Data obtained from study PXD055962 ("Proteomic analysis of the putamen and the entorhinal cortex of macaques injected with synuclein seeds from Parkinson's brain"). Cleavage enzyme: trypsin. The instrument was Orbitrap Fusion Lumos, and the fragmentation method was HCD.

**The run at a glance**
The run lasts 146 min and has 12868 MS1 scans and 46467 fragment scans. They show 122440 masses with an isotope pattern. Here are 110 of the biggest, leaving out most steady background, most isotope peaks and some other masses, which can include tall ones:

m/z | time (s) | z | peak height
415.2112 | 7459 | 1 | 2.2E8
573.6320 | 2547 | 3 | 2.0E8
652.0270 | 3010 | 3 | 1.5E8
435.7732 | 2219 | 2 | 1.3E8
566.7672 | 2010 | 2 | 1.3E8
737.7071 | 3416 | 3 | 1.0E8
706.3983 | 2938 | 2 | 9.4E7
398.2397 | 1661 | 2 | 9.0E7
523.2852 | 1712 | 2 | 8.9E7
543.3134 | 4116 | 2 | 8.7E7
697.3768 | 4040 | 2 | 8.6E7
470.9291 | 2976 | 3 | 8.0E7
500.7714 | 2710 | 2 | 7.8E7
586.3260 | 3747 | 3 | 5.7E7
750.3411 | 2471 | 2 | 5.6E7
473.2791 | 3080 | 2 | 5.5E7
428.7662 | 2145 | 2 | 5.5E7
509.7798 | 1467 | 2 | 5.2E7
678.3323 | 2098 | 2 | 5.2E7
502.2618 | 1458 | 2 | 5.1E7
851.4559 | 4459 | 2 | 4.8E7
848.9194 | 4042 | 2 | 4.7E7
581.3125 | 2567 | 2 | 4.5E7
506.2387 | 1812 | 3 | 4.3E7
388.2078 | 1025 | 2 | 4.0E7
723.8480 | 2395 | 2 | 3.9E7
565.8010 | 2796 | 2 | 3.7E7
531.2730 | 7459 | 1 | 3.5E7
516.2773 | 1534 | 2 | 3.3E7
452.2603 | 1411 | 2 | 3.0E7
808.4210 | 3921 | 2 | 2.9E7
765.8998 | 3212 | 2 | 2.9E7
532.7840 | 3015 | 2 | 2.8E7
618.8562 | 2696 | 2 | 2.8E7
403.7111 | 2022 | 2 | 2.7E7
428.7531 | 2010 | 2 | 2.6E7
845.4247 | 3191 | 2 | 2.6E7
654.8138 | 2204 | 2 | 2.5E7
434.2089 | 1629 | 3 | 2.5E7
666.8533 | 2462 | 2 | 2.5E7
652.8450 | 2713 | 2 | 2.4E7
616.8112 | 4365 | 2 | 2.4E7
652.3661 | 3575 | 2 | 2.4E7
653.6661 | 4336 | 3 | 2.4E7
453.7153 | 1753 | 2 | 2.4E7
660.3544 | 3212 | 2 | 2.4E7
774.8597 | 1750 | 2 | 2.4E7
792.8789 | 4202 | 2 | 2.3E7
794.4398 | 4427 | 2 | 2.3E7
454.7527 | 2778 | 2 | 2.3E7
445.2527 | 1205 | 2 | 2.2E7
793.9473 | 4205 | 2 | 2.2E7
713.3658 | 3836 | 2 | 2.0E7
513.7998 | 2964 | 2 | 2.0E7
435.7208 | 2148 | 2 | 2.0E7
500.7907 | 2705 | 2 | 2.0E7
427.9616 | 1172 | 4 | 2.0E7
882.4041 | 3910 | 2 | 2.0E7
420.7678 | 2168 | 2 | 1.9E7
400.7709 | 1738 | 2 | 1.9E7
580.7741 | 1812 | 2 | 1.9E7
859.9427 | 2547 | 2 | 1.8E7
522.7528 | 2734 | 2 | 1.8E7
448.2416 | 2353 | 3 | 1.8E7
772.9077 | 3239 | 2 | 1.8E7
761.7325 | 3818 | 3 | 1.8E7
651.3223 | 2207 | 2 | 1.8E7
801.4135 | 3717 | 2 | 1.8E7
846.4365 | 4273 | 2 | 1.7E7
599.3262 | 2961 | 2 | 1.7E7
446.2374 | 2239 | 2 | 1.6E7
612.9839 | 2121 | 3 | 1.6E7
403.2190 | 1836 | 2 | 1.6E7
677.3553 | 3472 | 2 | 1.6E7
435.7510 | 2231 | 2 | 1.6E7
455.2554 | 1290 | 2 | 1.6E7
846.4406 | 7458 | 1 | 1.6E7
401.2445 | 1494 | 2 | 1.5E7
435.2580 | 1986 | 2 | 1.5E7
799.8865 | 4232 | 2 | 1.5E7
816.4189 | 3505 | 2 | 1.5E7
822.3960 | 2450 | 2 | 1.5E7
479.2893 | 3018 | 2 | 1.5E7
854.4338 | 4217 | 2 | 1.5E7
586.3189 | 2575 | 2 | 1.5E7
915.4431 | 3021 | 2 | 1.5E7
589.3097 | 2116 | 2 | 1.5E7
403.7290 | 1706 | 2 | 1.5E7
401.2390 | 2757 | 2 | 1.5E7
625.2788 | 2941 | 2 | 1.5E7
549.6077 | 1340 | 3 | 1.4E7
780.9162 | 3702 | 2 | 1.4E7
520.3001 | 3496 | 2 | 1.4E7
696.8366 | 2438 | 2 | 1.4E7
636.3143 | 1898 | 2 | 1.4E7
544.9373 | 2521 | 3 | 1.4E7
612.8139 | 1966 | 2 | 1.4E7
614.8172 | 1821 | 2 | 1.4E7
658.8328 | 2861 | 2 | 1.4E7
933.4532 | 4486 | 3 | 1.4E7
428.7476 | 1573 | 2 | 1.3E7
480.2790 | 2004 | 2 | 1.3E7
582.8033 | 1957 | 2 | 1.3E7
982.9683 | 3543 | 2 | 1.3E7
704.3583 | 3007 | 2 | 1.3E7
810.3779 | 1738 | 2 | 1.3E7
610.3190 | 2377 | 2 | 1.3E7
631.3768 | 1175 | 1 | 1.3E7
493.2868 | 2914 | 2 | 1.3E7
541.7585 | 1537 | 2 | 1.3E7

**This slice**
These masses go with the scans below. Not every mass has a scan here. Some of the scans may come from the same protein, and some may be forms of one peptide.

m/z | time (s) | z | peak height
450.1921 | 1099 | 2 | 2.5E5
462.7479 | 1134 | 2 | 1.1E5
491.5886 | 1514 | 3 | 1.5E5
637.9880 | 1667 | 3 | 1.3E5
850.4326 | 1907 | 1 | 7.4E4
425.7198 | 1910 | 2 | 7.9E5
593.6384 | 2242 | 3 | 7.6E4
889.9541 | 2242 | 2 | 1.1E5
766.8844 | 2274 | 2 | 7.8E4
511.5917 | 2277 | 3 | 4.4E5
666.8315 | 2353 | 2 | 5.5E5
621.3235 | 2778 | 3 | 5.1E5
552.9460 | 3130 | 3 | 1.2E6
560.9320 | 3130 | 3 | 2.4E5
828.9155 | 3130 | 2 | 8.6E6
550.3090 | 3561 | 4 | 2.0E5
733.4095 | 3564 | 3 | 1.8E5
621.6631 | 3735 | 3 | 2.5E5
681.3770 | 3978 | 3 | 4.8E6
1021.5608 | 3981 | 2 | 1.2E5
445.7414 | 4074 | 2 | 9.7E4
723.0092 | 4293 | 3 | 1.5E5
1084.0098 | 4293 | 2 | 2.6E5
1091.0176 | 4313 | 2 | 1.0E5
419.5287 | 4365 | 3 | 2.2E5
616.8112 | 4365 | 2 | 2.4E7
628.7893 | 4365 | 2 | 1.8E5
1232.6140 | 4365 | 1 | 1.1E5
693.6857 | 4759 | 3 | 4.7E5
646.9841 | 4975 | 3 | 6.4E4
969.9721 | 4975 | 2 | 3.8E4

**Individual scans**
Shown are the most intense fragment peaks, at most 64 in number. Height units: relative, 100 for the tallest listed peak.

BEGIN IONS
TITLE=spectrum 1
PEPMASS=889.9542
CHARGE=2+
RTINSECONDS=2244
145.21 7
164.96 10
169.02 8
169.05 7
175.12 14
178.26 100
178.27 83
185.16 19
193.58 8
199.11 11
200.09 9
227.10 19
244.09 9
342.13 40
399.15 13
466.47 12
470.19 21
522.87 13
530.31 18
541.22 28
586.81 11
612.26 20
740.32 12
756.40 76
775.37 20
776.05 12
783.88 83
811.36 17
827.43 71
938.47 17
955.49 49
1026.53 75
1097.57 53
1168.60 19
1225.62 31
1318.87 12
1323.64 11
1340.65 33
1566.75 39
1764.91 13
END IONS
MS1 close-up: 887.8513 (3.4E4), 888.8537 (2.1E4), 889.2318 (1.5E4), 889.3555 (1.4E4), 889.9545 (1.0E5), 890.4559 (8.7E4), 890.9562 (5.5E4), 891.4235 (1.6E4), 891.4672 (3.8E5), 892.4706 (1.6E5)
Best hit: VIPEDGAAAQAPEQVQR (prob. 99%)
Identified fragments: 175.12 -> y1; 185.16 -> a2; 199.11 -> int(PE-CO); 227.10 -> int(PE); 244.09 -> int(DGA); 342.13 -> int(PED); 399.15 -> int(PEDG); 470.19 -> int(PEDGA); 530.31 -> y4; 541.22 -> int(PEDGAA); 756.40 -> y6; 783.88 -> y15++; 827.43 -> y7; 938.47 -> y8-NH3; 955.49 -> y8; 1026.53 -> y9; 1097.57 -> y10; 1168.60 -> y11; 1225.62 -> y12; 1323.64 -> y13-NH3; 1340.65 -> y13; 1566.75 -> y15

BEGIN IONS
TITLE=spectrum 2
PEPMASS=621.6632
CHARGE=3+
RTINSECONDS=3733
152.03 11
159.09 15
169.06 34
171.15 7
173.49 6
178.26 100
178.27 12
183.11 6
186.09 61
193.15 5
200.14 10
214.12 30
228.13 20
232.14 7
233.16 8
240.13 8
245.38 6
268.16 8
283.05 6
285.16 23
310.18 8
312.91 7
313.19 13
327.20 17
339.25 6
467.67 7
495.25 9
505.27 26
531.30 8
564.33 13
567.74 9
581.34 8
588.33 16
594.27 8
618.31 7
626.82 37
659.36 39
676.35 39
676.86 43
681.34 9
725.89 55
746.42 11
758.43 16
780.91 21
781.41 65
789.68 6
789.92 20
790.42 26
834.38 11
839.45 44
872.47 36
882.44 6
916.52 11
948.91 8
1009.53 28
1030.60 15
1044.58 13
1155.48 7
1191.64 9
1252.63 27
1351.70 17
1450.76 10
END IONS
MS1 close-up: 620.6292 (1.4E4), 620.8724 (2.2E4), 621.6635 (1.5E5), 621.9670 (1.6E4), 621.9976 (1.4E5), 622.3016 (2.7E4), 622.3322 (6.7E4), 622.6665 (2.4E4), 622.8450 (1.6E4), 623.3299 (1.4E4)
Best hit: GQVQVVGWHNVAGWLGR (prob. 99%)
Identified fragments: 159.09 -> immonium W; 169.06 -> b2-NH3; 186.09 -> b2; 200.14 -> int(QV-CO); 214.12 -> int(NV); 228.13 -> int(QV); 232.14 -> y2; 285.16 -> b3; 327.20 -> int(VQV); 495.25 -> b5-NH3; 505.27 -> y9++; 531.30 -> y4; 588.33 -> y5; 618.31 -> y11-NH3++; 626.82 -> y11++; 659.36 -> y6; 676.35 -> y12++; 676.86 -> y12++ 13C; 725.89 -> y13++; 758.43 -> y7; 781.41 -> y14-NH3++; 789.92 -> y14++; 790.42 -> y14++ 13C; 839.45 -> y15++; 872.47 -> y8; 1009.53 -> y9; 1252.63 -> y11; 1351.70 -> y12; 1450.76 -> y13

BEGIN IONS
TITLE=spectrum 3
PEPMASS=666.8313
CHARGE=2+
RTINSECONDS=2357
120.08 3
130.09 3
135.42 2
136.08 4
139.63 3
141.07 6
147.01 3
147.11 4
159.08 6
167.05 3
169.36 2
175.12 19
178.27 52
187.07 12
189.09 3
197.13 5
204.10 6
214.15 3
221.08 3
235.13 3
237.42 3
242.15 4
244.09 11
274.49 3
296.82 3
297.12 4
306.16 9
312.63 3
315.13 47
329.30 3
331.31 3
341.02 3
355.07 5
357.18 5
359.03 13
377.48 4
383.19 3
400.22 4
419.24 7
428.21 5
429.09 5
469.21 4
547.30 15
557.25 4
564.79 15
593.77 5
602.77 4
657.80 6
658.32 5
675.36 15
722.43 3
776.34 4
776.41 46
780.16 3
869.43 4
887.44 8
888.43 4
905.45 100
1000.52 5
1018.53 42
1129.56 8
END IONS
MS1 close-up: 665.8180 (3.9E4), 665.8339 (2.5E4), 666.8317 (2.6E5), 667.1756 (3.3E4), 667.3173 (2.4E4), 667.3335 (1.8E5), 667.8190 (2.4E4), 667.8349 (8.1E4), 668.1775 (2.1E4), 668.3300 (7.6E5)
Best hit: ADQIETQQLMR (prob. 99%)
Identified fragments: 159.08 -> a2; 175.12 -> y1; 187.07 -> b2; 214.15 -> int(QI-CO); 242.15 -> int(QI); 244.09 -> int(DQ); 297.12 -> b3-H2O; 306.16 -> y2; 315.13 -> b3; 357.18 -> int(DQI); 400.22 -> a4; 419.24 -> y3; 428.21 -> b4; 547.30 -> y4; 557.25 -> b5; 564.79 -> y9-H2O++; 675.36 -> y5; 776.41 -> y6; 887.44 -> y7-H2O; 905.45 -> y7; 1000.52 -> y8-H2O; 1018.53 -> y8; 1129.56 -> y9-NH3

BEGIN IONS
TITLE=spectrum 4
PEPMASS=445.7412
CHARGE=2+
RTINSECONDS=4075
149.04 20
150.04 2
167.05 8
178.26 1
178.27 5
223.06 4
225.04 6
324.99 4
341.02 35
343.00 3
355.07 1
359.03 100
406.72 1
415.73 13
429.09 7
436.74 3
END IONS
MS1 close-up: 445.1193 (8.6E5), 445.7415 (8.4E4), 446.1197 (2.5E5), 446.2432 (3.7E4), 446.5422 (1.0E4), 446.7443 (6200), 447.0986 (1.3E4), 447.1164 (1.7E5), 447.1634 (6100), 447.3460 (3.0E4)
Best hit: AGEILTMR (prob. 60%)
Identified fragments: 436.74 -> p-H2O++

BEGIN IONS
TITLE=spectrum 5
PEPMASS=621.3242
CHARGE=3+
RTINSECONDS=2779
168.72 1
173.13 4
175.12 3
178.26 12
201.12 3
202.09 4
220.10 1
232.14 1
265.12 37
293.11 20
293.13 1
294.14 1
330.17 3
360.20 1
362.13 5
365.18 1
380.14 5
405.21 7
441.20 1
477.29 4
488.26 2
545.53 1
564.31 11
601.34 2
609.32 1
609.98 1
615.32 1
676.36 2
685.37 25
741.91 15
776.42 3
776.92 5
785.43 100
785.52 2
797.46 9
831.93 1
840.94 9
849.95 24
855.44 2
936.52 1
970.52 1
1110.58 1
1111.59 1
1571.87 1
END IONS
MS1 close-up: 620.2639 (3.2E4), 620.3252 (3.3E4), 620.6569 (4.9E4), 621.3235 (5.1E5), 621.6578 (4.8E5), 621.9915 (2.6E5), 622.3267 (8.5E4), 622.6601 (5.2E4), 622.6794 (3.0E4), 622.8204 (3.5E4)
Best hit: YESLELC[Propionamide]RPVLQQGR (prob. 90%)
Identified fragments: 173.13 -> int(SL-CO); 175.12 -> y1; 201.12 -> int(SL); 232.14 -> y2; 265.12 -> a2; 293.11 -> b2; 330.17 -> int(ESL); 360.20 -> y3; 362.13 -> b3-H2O; 380.14 -> b3; 477.29 -> y8++; 488.26 -> y4; 564.31 -> y9++; 601.34 -> y5; 615.32 -> p-H2O+++; 676.36 -> y11-H2O++; 685.37 -> y11++; 741.91 -> y12++; 776.42 -> y13-H2O++; 776.92 -> y13-NH3++; 785.43 -> y13++; 797.46 -> y7; 840.94 -> y14-H2O++; 849.95 -> y14++; 1110.58 -> y9-NH3; 1111.59 -> y9-NH3 13C

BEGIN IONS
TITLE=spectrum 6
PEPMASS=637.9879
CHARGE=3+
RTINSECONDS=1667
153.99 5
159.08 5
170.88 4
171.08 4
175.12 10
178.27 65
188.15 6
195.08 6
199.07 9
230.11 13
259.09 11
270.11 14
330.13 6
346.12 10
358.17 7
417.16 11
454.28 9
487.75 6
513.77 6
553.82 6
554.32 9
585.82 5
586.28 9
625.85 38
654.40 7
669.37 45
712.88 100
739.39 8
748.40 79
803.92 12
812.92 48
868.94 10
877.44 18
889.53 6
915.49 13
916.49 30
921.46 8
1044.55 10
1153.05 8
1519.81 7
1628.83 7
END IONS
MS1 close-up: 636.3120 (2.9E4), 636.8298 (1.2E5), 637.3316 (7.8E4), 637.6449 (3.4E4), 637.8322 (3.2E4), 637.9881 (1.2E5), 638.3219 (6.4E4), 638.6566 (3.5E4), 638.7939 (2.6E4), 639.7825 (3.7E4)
Best hit: ASEEASSGSAQPRPPSVVR (prob. 99%)
Identified fragments: 159.08 -> b2; 175.12 -> y1; 259.09 -> int(EE); 270.11 -> b3-H2O; 330.13 -> int(EEA); 346.12 -> int(SEE); 417.16 -> b4; 454.28 -> y8++; 553.82 -> y10++; 625.85 -> y12++; 654.40 -> y6; 669.37 -> y13++; 712.88 -> y14++; 739.39 -> y15-H2O++; 748.40 -> y15++; 803.92 -> y16-H2O++; 812.92 -> y16++; 868.94 -> y17-NH3++; 877.44 -> y17++; 889.53 -> y8-H2O

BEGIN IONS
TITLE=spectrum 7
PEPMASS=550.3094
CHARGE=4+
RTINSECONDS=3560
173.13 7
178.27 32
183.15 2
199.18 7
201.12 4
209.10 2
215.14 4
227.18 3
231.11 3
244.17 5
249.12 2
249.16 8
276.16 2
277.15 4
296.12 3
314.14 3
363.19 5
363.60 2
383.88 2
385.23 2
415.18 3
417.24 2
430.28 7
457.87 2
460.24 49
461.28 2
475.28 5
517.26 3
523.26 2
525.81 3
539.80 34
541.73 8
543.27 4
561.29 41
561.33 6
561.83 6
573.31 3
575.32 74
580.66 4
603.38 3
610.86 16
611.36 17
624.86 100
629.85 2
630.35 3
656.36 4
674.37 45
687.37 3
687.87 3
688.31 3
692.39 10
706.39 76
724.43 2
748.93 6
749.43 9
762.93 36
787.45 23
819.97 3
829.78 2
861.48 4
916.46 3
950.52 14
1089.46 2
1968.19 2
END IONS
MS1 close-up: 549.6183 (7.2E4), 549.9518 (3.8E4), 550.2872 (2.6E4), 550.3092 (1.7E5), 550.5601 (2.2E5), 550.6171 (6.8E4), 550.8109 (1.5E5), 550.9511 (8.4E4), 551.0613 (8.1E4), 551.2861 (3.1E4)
Best hit: RREPLPSLEAVYLITPSEK (prob. 99%)
Identified fragments: 173.13 -> int(SL-CO); 199.18 -> int(LI-CO); 201.12 -> int(SL); 215.14 -> int(IT); 227.18 -> int(LI); 249.16 -> int(YL-CO); 276.16 -> y2; 277.15 -> int(YL); 296.12 -> int(PSE-H2O); 314.14 -> int(PSE); 363.19 -> y3; 383.88 -> b10+++; 385.23 -> y7-H2O++; 415.18 -> int(TPSE); 460.24 -> y4; 475.28 -> b8++; 539.80 -> b9++; 543.27 -> y5-H2O; 561.29 -> y5; 575.32 -> b10++; 624.86 -> b11++; 656.36 -> y6-H2O; 674.37 -> y6; 706.39 -> b12++; 762.93 -> b13++; 787.45 -> y7; 861.48 -> b15-NH3++; 950.52 -> y8

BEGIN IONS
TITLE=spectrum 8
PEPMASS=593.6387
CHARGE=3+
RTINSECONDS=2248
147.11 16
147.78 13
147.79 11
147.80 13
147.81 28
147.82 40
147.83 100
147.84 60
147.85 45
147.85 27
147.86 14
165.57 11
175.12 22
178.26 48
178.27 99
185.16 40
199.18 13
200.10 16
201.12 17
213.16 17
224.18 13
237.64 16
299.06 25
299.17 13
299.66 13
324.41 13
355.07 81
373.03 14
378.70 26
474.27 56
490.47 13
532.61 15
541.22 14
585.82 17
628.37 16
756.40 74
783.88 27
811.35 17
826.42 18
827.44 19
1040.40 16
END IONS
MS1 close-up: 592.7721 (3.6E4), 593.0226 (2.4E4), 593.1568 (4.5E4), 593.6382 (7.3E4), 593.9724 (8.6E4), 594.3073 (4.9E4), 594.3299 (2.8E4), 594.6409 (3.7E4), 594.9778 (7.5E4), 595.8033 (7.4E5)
Same neutral mass as scan 1, in a different charge state and at about the same time. The peaks in common include scan 1's y1, y6, y7 and y15++.
Best hit: VIPEDGAAAQAPEQVQR (prob. 90%)
Identified fragments: 175.12 -> y1; 185.16 -> a2; 213.16 -> b2; 378.70 -> y6++; 756.40 -> y6; 783.88 -> y15++; 827.44 -> y7

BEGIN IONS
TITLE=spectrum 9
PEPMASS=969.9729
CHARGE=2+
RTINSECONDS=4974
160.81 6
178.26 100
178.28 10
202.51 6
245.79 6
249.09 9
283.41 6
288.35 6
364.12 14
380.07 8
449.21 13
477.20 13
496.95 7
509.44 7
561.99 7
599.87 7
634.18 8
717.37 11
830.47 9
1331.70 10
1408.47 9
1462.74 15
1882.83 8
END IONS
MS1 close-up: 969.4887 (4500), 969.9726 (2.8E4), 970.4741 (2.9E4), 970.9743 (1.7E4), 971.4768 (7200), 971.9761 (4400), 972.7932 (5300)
Best hit: M[Oxidation]TDIMTEGITIVEDINK (prob. 90%)
Identified fragments: 249.09 -> b2; 364.12 -> b3; 449.21 -> a4; 477.20 -> b4; 717.37 -> y6; 830.47 -> y7; 1331.70 -> y12; 1462.74 -> y13

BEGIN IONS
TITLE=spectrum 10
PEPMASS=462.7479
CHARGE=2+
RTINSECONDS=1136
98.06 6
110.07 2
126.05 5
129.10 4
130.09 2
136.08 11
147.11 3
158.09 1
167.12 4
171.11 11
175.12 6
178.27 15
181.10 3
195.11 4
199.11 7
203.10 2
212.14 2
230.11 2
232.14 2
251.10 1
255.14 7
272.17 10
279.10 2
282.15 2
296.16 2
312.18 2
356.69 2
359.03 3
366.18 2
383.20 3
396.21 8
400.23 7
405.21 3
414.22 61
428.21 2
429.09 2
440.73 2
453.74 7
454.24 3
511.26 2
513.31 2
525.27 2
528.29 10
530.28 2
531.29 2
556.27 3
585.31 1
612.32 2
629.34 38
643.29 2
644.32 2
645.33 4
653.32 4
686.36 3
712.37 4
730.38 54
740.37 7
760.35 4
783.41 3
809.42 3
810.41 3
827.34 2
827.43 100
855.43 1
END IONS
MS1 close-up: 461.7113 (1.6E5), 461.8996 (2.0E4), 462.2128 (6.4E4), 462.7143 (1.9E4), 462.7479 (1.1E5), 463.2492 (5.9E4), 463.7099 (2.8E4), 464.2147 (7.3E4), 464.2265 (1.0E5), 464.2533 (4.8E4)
Best hit: LAQDQPPR (prob. 90%)
Identified fragments: 158.09 -> y1-NH3; 167.12 -> b2-H2O; 175.12 -> y1; 255.14 -> y2-NH3; 272.17 -> y2; 296.16 -> b3-NH3; 428.21 -> b4; 453.74 -> p-H2O++; 454.24 -> p-NH3++; 556.27 -> b5; 653.32 -> b6; 740.37 -> y6

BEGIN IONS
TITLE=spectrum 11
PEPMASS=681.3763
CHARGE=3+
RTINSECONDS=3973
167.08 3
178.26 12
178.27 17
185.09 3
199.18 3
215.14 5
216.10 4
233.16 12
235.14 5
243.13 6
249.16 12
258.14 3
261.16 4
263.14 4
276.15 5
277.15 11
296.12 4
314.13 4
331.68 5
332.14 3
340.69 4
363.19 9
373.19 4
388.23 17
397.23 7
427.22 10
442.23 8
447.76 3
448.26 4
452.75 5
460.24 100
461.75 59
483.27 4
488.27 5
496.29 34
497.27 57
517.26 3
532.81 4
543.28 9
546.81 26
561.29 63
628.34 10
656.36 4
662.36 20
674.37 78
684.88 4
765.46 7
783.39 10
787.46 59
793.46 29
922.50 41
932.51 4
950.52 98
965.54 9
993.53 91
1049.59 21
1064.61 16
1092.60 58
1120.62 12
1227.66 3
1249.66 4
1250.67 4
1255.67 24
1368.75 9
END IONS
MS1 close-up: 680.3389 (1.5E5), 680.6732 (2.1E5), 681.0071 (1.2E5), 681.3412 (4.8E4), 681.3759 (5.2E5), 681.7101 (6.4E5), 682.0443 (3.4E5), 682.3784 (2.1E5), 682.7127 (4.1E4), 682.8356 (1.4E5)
Relative to scan 7, this peptide measures about 156.10 Da lighter. Recurring here: that scan's y2, y3, y4, y5, y6, y7 and y8. Shifted by that mass, divided by the ion's charge: scan 7's b8++ to 397.23 (b7++ here), b9++ to 461.75 (b8++ here), b10++ to 497.27 (b9++ here), b11++ to 546.81 (b10++ here), b12++ to 628.34 (b11++ here).
Best hit: REPLPSLEAVYLITPSEK (prob. 99%)
Identified fragments: 167.08 -> int(PS-H2O); 185.09 -> int(PS); 215.14 -> int(IT); 235.14 -> int(VY-CO); 243.13 -> int(LE); 249.16 -> int(YL-CO); 258.14 -> y2-H2O; 263.14 -> int(VY); 276.15 -> y2; 277.15 -> int(YL); 296.12 -> int(PSE-H2O); 314.13 -> int(PSE); 331.68 -> b6-H2O++; 340.69 -> b6++; 363.19 -> y3; 388.23 -> b7-H2O++; 397.23 -> b7++; 427.22 -> int(PSLE); 442.23 -> y4-H2O; 452.75 -> b8-H2O++; 460.24 -> y4; 461.75 -> b8++; 488.27 -> b9-H2O++; 496.29 -> b4; 497.27 -> b9++; 543.28 -> y5-H2O; 546.81 -> b10++; 561.29 -> y5; 628.34 -> b11++; 656.36 -> y6-H2O; 662.36 -> b6-H2O; 674.37 -> y6; 684.88 -> b12++; 765.46 -> a7; 787.46 -> y7; 793.46 -> b7; 922.50 -> b8; 932.51 -> y8-H2O; 950.52 -> y8; 965.54 -> a9; 993.53 -> b9; 1049.59 -> y9; 1064.61 -> a10; 1092.60 -> b10; 1120.62 -> y10; 1227.66 -> a11; 1249.66 -> y11; 1250.67 -> y11 13C; 1255.67 -> b11; 1368.75 -> b12

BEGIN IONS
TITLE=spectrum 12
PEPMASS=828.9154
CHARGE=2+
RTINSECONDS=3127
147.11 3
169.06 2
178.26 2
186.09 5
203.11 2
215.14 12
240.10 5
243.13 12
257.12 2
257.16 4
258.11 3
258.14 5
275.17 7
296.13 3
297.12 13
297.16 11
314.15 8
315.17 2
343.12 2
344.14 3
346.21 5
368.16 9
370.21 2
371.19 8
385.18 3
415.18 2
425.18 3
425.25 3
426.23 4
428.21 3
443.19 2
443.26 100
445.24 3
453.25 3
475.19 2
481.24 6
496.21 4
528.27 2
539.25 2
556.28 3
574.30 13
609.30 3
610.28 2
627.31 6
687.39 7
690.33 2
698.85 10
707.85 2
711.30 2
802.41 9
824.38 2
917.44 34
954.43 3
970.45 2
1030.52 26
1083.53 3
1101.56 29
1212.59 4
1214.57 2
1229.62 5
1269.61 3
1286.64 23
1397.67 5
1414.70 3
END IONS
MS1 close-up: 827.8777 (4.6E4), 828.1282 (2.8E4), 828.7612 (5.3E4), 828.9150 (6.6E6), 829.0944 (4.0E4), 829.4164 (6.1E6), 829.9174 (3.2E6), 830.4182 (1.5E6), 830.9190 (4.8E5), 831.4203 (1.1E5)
Best hit: LEQGQAIDDLMPAQK (prob. 99%)
Identified fragments: 147.11 -> y1; 186.09 -> int(QG); 215.14 -> a2; 240.10 -> int(EQ-H2O); 243.13 -> b2; 257.12 -> int(GQA); 257.16 -> y2-H2O; 258.11 -> int(EQ); 258.14 -> y2-NH3; 275.17 -> y2; 297.16 -> int(PAQ); 314.15 -> int(QGQ); 344.14 -> int(IDD); 346.21 -> y3; 370.21 -> int(GQAI); 371.19 -> b3; 385.18 -> int(QGQA); 415.18 -> int(AIDD); 425.25 -> y4-H2O; 426.23 -> y4-NH3; 428.21 -> b4; 443.19 -> int(EQGQ); 443.26 -> y4; 475.19 -> int(DDLM); 539.25 -> b5-NH3; 556.28 -> b5; 574.30 -> y5; 609.30 -> b6-H2O; 610.28 -> b6-NH3; 627.31 -> b6; 687.39 -> y6; 698.85 -> y13-H2O++; 707.85 -> y13++; 802.41 -> y7; 917.44 -> y8; 970.45 -> b9; 1030.52 -> y9; 1083.53 -> b10; 1101.56 -> y10; 1212.59 -> y11-NH3; 1214.57 -> b11; 1229.62 -> y11; 1269.61 -> y12-NH3; 1286.64 -> y12; 1397.67 -> y13-NH3; 1414.70 -> y13

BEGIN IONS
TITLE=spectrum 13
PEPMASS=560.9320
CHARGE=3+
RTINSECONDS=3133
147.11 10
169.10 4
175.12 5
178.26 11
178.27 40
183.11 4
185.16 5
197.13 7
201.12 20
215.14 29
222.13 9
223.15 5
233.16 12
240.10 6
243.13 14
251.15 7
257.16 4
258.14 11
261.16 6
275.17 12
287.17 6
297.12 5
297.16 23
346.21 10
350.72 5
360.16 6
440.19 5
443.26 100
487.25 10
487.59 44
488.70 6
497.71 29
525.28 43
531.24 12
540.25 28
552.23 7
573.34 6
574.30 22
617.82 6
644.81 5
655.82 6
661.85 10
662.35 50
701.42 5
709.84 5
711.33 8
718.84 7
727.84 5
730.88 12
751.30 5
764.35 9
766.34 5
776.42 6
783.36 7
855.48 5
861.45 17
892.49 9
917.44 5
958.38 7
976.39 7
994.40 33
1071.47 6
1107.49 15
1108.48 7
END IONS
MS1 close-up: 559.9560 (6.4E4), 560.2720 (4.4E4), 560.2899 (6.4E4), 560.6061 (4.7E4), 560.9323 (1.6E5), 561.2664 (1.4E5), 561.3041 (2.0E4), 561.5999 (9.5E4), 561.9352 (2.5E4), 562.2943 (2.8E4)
Best hit: unknown

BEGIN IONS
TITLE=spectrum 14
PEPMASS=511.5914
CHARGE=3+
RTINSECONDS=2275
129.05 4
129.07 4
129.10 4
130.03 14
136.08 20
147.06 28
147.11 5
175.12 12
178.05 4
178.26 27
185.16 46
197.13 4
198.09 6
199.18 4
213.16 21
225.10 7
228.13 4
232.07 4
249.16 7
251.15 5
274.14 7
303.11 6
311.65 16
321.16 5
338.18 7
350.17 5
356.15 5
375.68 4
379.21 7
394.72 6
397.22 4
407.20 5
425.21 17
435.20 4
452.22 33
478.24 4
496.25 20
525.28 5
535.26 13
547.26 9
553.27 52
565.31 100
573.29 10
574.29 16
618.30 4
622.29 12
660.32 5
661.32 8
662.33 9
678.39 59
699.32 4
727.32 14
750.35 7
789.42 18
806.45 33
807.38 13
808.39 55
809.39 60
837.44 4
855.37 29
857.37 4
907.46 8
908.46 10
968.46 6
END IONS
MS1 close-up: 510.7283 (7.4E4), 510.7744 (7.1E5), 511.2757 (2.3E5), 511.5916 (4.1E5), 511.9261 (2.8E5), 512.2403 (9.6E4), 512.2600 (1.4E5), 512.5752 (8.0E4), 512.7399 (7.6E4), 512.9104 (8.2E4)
Best hit: HSSLAGC[Propionamide]QIINYR (prob. 90%)
Identified fragments: 129.07 -> int(AG); 136.08 -> immonium Y; 175.12 -> y1; 225.10 -> b2; 228.13 -> int(IN); 232.07 -> int(GC[Propionamide]); 303.11 -> int(C[Propionamide]Q); 321.16 -> y2-NH3; 338.18 -> y2; 397.22 -> a4; 407.20 -> b4-H2O; 425.21 -> b4; 435.20 -> y3-NH3; 452.22 -> y3; 478.24 -> b5-H2O; 496.25 -> b5; 525.28 -> a6; 535.26 -> b6-H2O; 553.27 -> b6; 565.31 -> y4; 678.39 -> y5; 699.32 -> a7; 727.32 -> b7; 789.42 -> y6-NH3; 806.45 -> y6; 855.37 -> b8; 968.46 -> b9

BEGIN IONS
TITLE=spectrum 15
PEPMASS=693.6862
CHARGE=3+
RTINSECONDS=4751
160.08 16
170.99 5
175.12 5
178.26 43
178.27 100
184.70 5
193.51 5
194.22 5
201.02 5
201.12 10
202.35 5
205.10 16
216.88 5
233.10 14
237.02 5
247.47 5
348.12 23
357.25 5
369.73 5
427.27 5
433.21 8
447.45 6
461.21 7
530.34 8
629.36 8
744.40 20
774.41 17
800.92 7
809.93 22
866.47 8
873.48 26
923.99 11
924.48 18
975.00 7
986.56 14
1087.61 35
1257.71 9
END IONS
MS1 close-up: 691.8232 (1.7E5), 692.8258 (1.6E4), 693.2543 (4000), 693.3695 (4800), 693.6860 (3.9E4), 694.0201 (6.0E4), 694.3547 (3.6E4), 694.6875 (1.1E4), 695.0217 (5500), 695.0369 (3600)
Best hit: MTDIMTEGITIVEDINKR (prob. 99%)
Identified fragments: 175.12 -> y1; 205.10 -> a2; 233.10 -> b2; 348.12 -> b3; 433.21 -> a4; 461.21 -> b4; 530.34 -> y4; 629.36 -> y11++; 744.40 -> y13++; 774.41 -> y6; 800.92 -> y14-H2O++; 809.93 -> y14++; 866.47 -> y15++; 873.48 -> y7; 923.99 -> y16++; 924.48 -> y16++ 13C; 986.56 -> y8; 1087.61 -> y9; 1257.71 -> y11

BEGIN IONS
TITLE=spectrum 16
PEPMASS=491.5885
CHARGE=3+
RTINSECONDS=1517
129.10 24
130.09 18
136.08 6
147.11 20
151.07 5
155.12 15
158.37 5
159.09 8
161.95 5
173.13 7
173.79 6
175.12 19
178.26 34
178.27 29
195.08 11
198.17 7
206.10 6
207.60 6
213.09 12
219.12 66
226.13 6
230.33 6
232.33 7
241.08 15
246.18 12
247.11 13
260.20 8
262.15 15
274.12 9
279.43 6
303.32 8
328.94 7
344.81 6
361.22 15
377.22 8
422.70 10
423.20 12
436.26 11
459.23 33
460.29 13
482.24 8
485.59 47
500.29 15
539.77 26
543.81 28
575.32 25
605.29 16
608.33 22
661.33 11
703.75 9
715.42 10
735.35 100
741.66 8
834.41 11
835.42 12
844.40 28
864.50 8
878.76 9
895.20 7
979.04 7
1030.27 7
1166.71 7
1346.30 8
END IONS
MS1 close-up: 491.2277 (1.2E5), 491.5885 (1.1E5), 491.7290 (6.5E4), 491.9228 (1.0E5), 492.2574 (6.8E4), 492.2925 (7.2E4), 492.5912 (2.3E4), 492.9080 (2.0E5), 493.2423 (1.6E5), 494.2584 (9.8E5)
Best hit: QEESQRPIQMVK (prob. 99%)
Identified fragments: 129.10 -> y1-H2O; 130.09 -> y1-NH3; 147.11 -> y1; 241.08 -> b2-NH3; 246.18 -> y2; 377.22 -> y3; 436.26 -> y7++; 485.59 -> p-H2O+++; 500.29 -> y8++; 539.77 -> b9-H2O++; 543.81 -> y9++; 605.29 -> b10-H2O++; 608.33 -> y10++; 715.42 -> y6
Likely interfering peptide: M[Oxidation]VC[Carbamidomethyl]DVVSR (2+, m/z 491.23): 175.12 -> y1; 247.11 -> b2; 262.15 -> y2; 361.22 -> y3; 460.29 -> y4; 575.32 -> y5; 735.35 -> y6; 834.41 -> y7

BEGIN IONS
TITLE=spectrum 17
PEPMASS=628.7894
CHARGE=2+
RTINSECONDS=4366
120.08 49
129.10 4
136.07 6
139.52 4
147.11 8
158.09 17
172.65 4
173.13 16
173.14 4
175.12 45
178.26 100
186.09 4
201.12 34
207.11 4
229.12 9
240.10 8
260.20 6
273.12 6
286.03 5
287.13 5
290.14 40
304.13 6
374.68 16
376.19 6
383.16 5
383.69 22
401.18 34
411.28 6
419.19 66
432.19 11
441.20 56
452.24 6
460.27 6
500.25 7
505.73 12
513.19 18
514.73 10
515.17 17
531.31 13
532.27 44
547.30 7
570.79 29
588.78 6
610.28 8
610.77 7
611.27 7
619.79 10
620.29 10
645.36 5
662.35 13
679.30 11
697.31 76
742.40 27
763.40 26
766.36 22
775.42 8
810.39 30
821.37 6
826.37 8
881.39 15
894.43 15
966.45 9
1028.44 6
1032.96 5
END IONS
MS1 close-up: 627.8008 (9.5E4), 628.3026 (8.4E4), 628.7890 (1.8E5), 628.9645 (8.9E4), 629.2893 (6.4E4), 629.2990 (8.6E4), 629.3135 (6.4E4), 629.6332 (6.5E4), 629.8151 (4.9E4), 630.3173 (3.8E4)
Best hit: DLFDPIIEDR with an aluminium ion in place of three protons (+23.958 Da); the site is not settled (prob. 90%)
Identified fragments: 120.08 -> immonium F; 158.09 -> y1-NH3; 175.12 -> y1; 201.12 -> a2; 229.12 -> b2; 273.12 -> y2-NH3; 290.14 -> y2; 376.19 -> b3; 401.18 -> y3-H2O; 419.19 -> y3; 432.19 -> y7-H2O++; 441.20 -> y7++; 505.73 -> y8-H2O++; 514.73 -> y8++; 515.17 -> b4; 532.27 -> y4; 619.79 -> p-H2O++; 620.29 -> p-H2O++ 13C; 645.36 -> y5; 742.40 -> y6; 881.39 -> y7

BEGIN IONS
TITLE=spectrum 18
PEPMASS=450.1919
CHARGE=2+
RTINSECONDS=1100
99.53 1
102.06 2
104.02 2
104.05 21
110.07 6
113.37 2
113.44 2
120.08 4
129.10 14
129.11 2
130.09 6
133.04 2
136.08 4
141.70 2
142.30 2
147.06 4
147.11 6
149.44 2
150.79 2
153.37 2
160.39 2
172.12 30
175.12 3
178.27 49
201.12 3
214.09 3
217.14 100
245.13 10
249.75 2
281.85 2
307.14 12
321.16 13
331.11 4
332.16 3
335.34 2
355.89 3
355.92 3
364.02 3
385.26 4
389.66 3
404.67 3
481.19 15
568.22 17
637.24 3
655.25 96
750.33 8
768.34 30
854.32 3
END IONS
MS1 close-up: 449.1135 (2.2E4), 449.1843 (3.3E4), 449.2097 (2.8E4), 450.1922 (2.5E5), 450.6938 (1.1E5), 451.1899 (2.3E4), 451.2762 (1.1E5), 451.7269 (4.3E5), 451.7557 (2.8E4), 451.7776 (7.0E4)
Best hit: MLSSC[Carbamidomethyl]C[Propionamide]K (prob. 90%)
Identified fragments: 104.05 -> immonium M; 129.10 -> y1-H2O; 130.09 -> y1-NH3; 133.04 -> immonium C(cam); 147.11 -> y1; 201.12 -> int(LS); 217.14 -> a2; 245.13 -> b2; 321.16 -> y2; 332.16 -> b3; 481.19 -> y3; 568.22 -> y4; 637.24 -> y5-H2O; 655.25 -> y5; 750.33 -> y6-H2O; 768.34 -> y6

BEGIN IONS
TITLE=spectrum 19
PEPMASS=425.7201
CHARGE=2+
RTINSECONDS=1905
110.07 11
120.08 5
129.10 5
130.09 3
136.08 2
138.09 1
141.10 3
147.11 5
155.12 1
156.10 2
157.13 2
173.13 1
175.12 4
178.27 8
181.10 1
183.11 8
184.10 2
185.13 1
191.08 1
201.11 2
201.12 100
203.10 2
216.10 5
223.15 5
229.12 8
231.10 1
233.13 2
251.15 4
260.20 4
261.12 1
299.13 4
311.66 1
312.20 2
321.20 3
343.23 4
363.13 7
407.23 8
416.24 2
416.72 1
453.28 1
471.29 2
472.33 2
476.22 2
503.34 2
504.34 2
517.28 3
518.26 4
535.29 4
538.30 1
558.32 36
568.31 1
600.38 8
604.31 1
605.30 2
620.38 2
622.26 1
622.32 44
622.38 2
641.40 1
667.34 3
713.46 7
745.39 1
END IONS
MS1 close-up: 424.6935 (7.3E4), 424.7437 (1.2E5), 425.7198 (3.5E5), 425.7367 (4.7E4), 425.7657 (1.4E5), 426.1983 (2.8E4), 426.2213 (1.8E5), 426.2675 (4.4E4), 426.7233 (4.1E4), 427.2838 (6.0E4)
Best hit: DLSQM[Oxidation]LK (prob. 98%)
Identified fragments: 129.10 -> y1-H2O; 130.09 -> y1-NH3; 147.11 -> y1; 201.12 -> a2; 216.10 -> int(SQ); 229.12 -> b2; 233.13 -> int(M[Oxidation]L-CO); 260.20 -> y2; 261.12 -> int(M[Oxidation]L); 311.66 -> y5++; 343.23 -> y3-CH4SO; 363.13 -> int(SQM[Oxidation]); 407.23 -> y3; 416.72 -> p-H2O++; 471.29 -> y4-CH4SO; 476.22 -> int(LSQM[Oxidation]); 517.28 -> y4-H2O; 518.26 -> y4-NH3; 535.29 -> y4; 558.32 -> y5-CH4SO; 604.31 -> y5-H2O; 605.30 -> y5-NH3; 622.32 -> y5

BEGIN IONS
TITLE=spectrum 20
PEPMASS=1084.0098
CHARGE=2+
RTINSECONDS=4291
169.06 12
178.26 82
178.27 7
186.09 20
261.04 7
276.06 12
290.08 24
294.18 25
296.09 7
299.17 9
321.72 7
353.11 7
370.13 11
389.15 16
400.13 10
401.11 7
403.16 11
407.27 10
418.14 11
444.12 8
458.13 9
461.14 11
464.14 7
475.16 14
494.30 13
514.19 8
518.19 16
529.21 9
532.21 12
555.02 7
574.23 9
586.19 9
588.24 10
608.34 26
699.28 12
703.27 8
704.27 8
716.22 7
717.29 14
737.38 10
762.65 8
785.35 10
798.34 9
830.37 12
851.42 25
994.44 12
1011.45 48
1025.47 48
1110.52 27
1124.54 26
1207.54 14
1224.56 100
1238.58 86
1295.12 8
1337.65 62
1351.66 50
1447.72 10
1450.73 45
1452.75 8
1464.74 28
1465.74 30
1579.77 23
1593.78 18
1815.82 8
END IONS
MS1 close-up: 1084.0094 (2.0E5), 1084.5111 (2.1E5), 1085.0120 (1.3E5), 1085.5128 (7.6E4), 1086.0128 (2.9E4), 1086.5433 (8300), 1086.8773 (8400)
Best hit: GQC[Carbamidomethyl]DLELIQVC[Carbamidomethyl]NENSLFK (prob. 99%)
Identified fragments: 169.06 -> b2-NH3; 186.09 -> b2; 294.18 -> y2; 389.15 -> int(C[Carbamidomethyl]DL); 407.27 -> y3; 444.12 -> b4-NH3; 461.14 -> b4; 494.30 -> y4; 518.19 -> int(C[Carbamidomethyl]DLE); 574.23 -> b5; 608.34 -> y5; 703.27 -> b6; 737.38 -> y6; 798.34 -> b7-H2O; 851.42 -> y7; 1011.45 -> y8; 1110.52 -> y9; 1238.58 -> y10; 1351.66 -> y11; 1447.72 -> y12-NH3; 1464.74 -> y12; 1465.74 -> y12 13C; 1593.78 -> y13

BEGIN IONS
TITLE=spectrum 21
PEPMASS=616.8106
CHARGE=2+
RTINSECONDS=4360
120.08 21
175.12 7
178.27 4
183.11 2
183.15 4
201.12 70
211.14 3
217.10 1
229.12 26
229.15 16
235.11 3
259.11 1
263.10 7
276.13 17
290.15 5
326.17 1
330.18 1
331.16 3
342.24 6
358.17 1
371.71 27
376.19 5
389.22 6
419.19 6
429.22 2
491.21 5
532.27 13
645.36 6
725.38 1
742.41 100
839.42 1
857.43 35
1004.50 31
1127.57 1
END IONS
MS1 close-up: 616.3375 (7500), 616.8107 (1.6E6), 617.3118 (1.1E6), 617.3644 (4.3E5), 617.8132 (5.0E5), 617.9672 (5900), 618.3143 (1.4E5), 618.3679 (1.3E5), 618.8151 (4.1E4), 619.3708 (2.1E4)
Compared with scan 17, this peptide measures about 23.96 Da lighter. The peaks in common include scan 17's b2, b3, y1, y2, y3, y4, y5 and y6. Moved by the same mass, divided by the ion's charge: scan 17's b4 to 491.21, y7 to 857.43, y7++ to 429.22.
Best hit: DLFDPIIEDR (prob. 99%)
Identified fragments: 120.08 -> immonium F; 175.12 -> y1; 183.15 -> int(PI-CO); 201.12 -> a2; 211.14 -> int(PI); 229.12 -> b2; 235.11 -> int(FD-CO); 263.10 -> int(FD); 290.15 -> y2; 326.17 -> int(DPI); 358.17 -> b3-H2O; 371.71 -> y6++; 376.19 -> b3; 419.19 -> y3; 429.22 -> y7++; 491.21 -> b4; 532.27 -> y4; 645.36 -> y5; 725.38 -> y6-NH3; 742.41 -> y6; 839.42 -> y7-H2O; 857.43 -> y7; 1004.50 -> y8

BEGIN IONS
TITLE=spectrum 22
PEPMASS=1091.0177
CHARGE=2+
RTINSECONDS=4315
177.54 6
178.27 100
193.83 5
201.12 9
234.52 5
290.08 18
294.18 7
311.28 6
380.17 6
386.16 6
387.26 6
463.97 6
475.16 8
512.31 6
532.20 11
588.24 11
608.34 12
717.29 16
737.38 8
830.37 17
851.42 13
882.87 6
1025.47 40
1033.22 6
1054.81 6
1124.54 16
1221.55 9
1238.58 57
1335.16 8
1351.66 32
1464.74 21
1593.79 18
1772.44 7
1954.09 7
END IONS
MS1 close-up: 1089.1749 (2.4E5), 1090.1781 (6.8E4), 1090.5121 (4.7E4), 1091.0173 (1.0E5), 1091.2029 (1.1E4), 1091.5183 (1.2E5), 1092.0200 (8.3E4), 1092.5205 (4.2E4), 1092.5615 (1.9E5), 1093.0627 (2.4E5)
Best hit: no peptide assigned

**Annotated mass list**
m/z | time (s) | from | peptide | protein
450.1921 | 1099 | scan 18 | MLSSC[Carbamidomethyl]C[Propionamide]K | STXBP1
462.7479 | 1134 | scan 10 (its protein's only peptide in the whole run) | LAQDQPPR | Uncharacterized protein (A0A8I5R2S3) (rests on one peptide)
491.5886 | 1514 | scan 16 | QEESQRPIQMVK | EHD3
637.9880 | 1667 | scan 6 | ASEEASSGSAQPRPPSVVR | OGDHL
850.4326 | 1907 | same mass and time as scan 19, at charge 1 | DLSQM[Oxidation]LK | STXBP1
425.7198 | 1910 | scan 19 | DLSQM[Oxidation]LK | STXBP1
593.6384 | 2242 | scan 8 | VIPEDGAAAQAPEQVQR | OGDHL
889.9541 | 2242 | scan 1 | VIPEDGAAAQAPEQVQR | OGDHL
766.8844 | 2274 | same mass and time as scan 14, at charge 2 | HSSLAGC[Propionamide]QIINYR | CLTC
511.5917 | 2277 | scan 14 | HSSLAGC[Propionamide]QIINYR | CLTC
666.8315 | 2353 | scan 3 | ADQIETQQLMR | EHD3
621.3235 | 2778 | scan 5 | YESLELC[Propionamide]RPVLQQGR | CLTC
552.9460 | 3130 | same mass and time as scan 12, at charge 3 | LEQGQAIDDLMPAQK | CKB
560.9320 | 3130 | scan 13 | unlabelled | -
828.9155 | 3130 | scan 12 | LEQGQAIDDLMPAQK | CKB
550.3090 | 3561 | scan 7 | RREPLPSLEAVYLITPSEK | STXBP1
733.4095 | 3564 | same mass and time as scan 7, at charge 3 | RREPLPSLEAVYLITPSEK | STXBP1
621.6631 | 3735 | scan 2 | GQVQVVGWHNVAGWLGR | PFKL
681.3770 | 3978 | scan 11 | REPLPSLEAVYLITPSEK | STXBP1
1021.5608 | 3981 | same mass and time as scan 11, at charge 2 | REPLPSLEAVYLITPSEK | STXBP1
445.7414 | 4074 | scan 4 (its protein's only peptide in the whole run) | AGEILTMR (uncertain) | ABCB5, if the peptide is right (rests on one peptide)
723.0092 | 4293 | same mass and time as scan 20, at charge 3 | GQC[Carbamidomethyl]DLELIQVC[Carbamidomethyl]NENSLFK | a variant or close relative of CLTC
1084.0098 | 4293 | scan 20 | GQC[Carbamidomethyl]DLELIQVC[Carbamidomethyl]NENSLFK | a variant or close relative of CLTC
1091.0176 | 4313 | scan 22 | unlabelled | -
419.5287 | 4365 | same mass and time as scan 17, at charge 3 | DLFDPIIEDR + an aluminium ion in place of three protons (+23.958 Da) (site open) | CKB
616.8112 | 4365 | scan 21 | DLFDPIIEDR | CKB
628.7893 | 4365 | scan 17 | DLFDPIIEDR + an aluminium ion in place of three protons (+23.958 Da) (site open) | CKB
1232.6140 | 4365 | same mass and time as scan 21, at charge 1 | DLFDPIIEDR | CKB
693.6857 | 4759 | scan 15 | MTDIMTEGITIVEDINKR | STXBP1
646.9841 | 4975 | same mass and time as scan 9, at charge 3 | M[Oxidation]TDIMTEGITIVEDINK | STXBP1
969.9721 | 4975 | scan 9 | M[Oxidation]TDIMTEGITIVEDINK | STXBP1

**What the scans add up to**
- Scans 1, 6 and 8: 2 peptides of 2-oxoglutarate dehydrogenase-like, mitochondrial (OGDHL, A0A2I3MP74, Papio anubis). These scans cover residues 104-122 and 897-913 of its 1037 residues.
- Scans 3 and 16: 2 peptides of EH domain containing 3 (EHD3, A0A096MQ79, Papio anubis). These scans cover residues 221-231 and 399-410 of its 535 residues.
- Scans 5, 14 and 20: 3 peptides of Clathrin heavy chain (CLTC, A0A096P4W8, Papio anubis) or of its close relatives.
- Scans 7, 9, 11, 15, 18 and 19: 6 peptides of Syntaxin-binding protein 1 (STXBP1, A0A2I3MJQ0, Papio anubis). These scans cover residues 40-82 and 326-332 of its 594 residues.
- Scans 12, 17 and 21: 2 peptides of Creatine kinase B-type (CKB, A0A096NJY5, Papio anubis). These scans cover residues 99-108 and 379-393 of its 393 residues.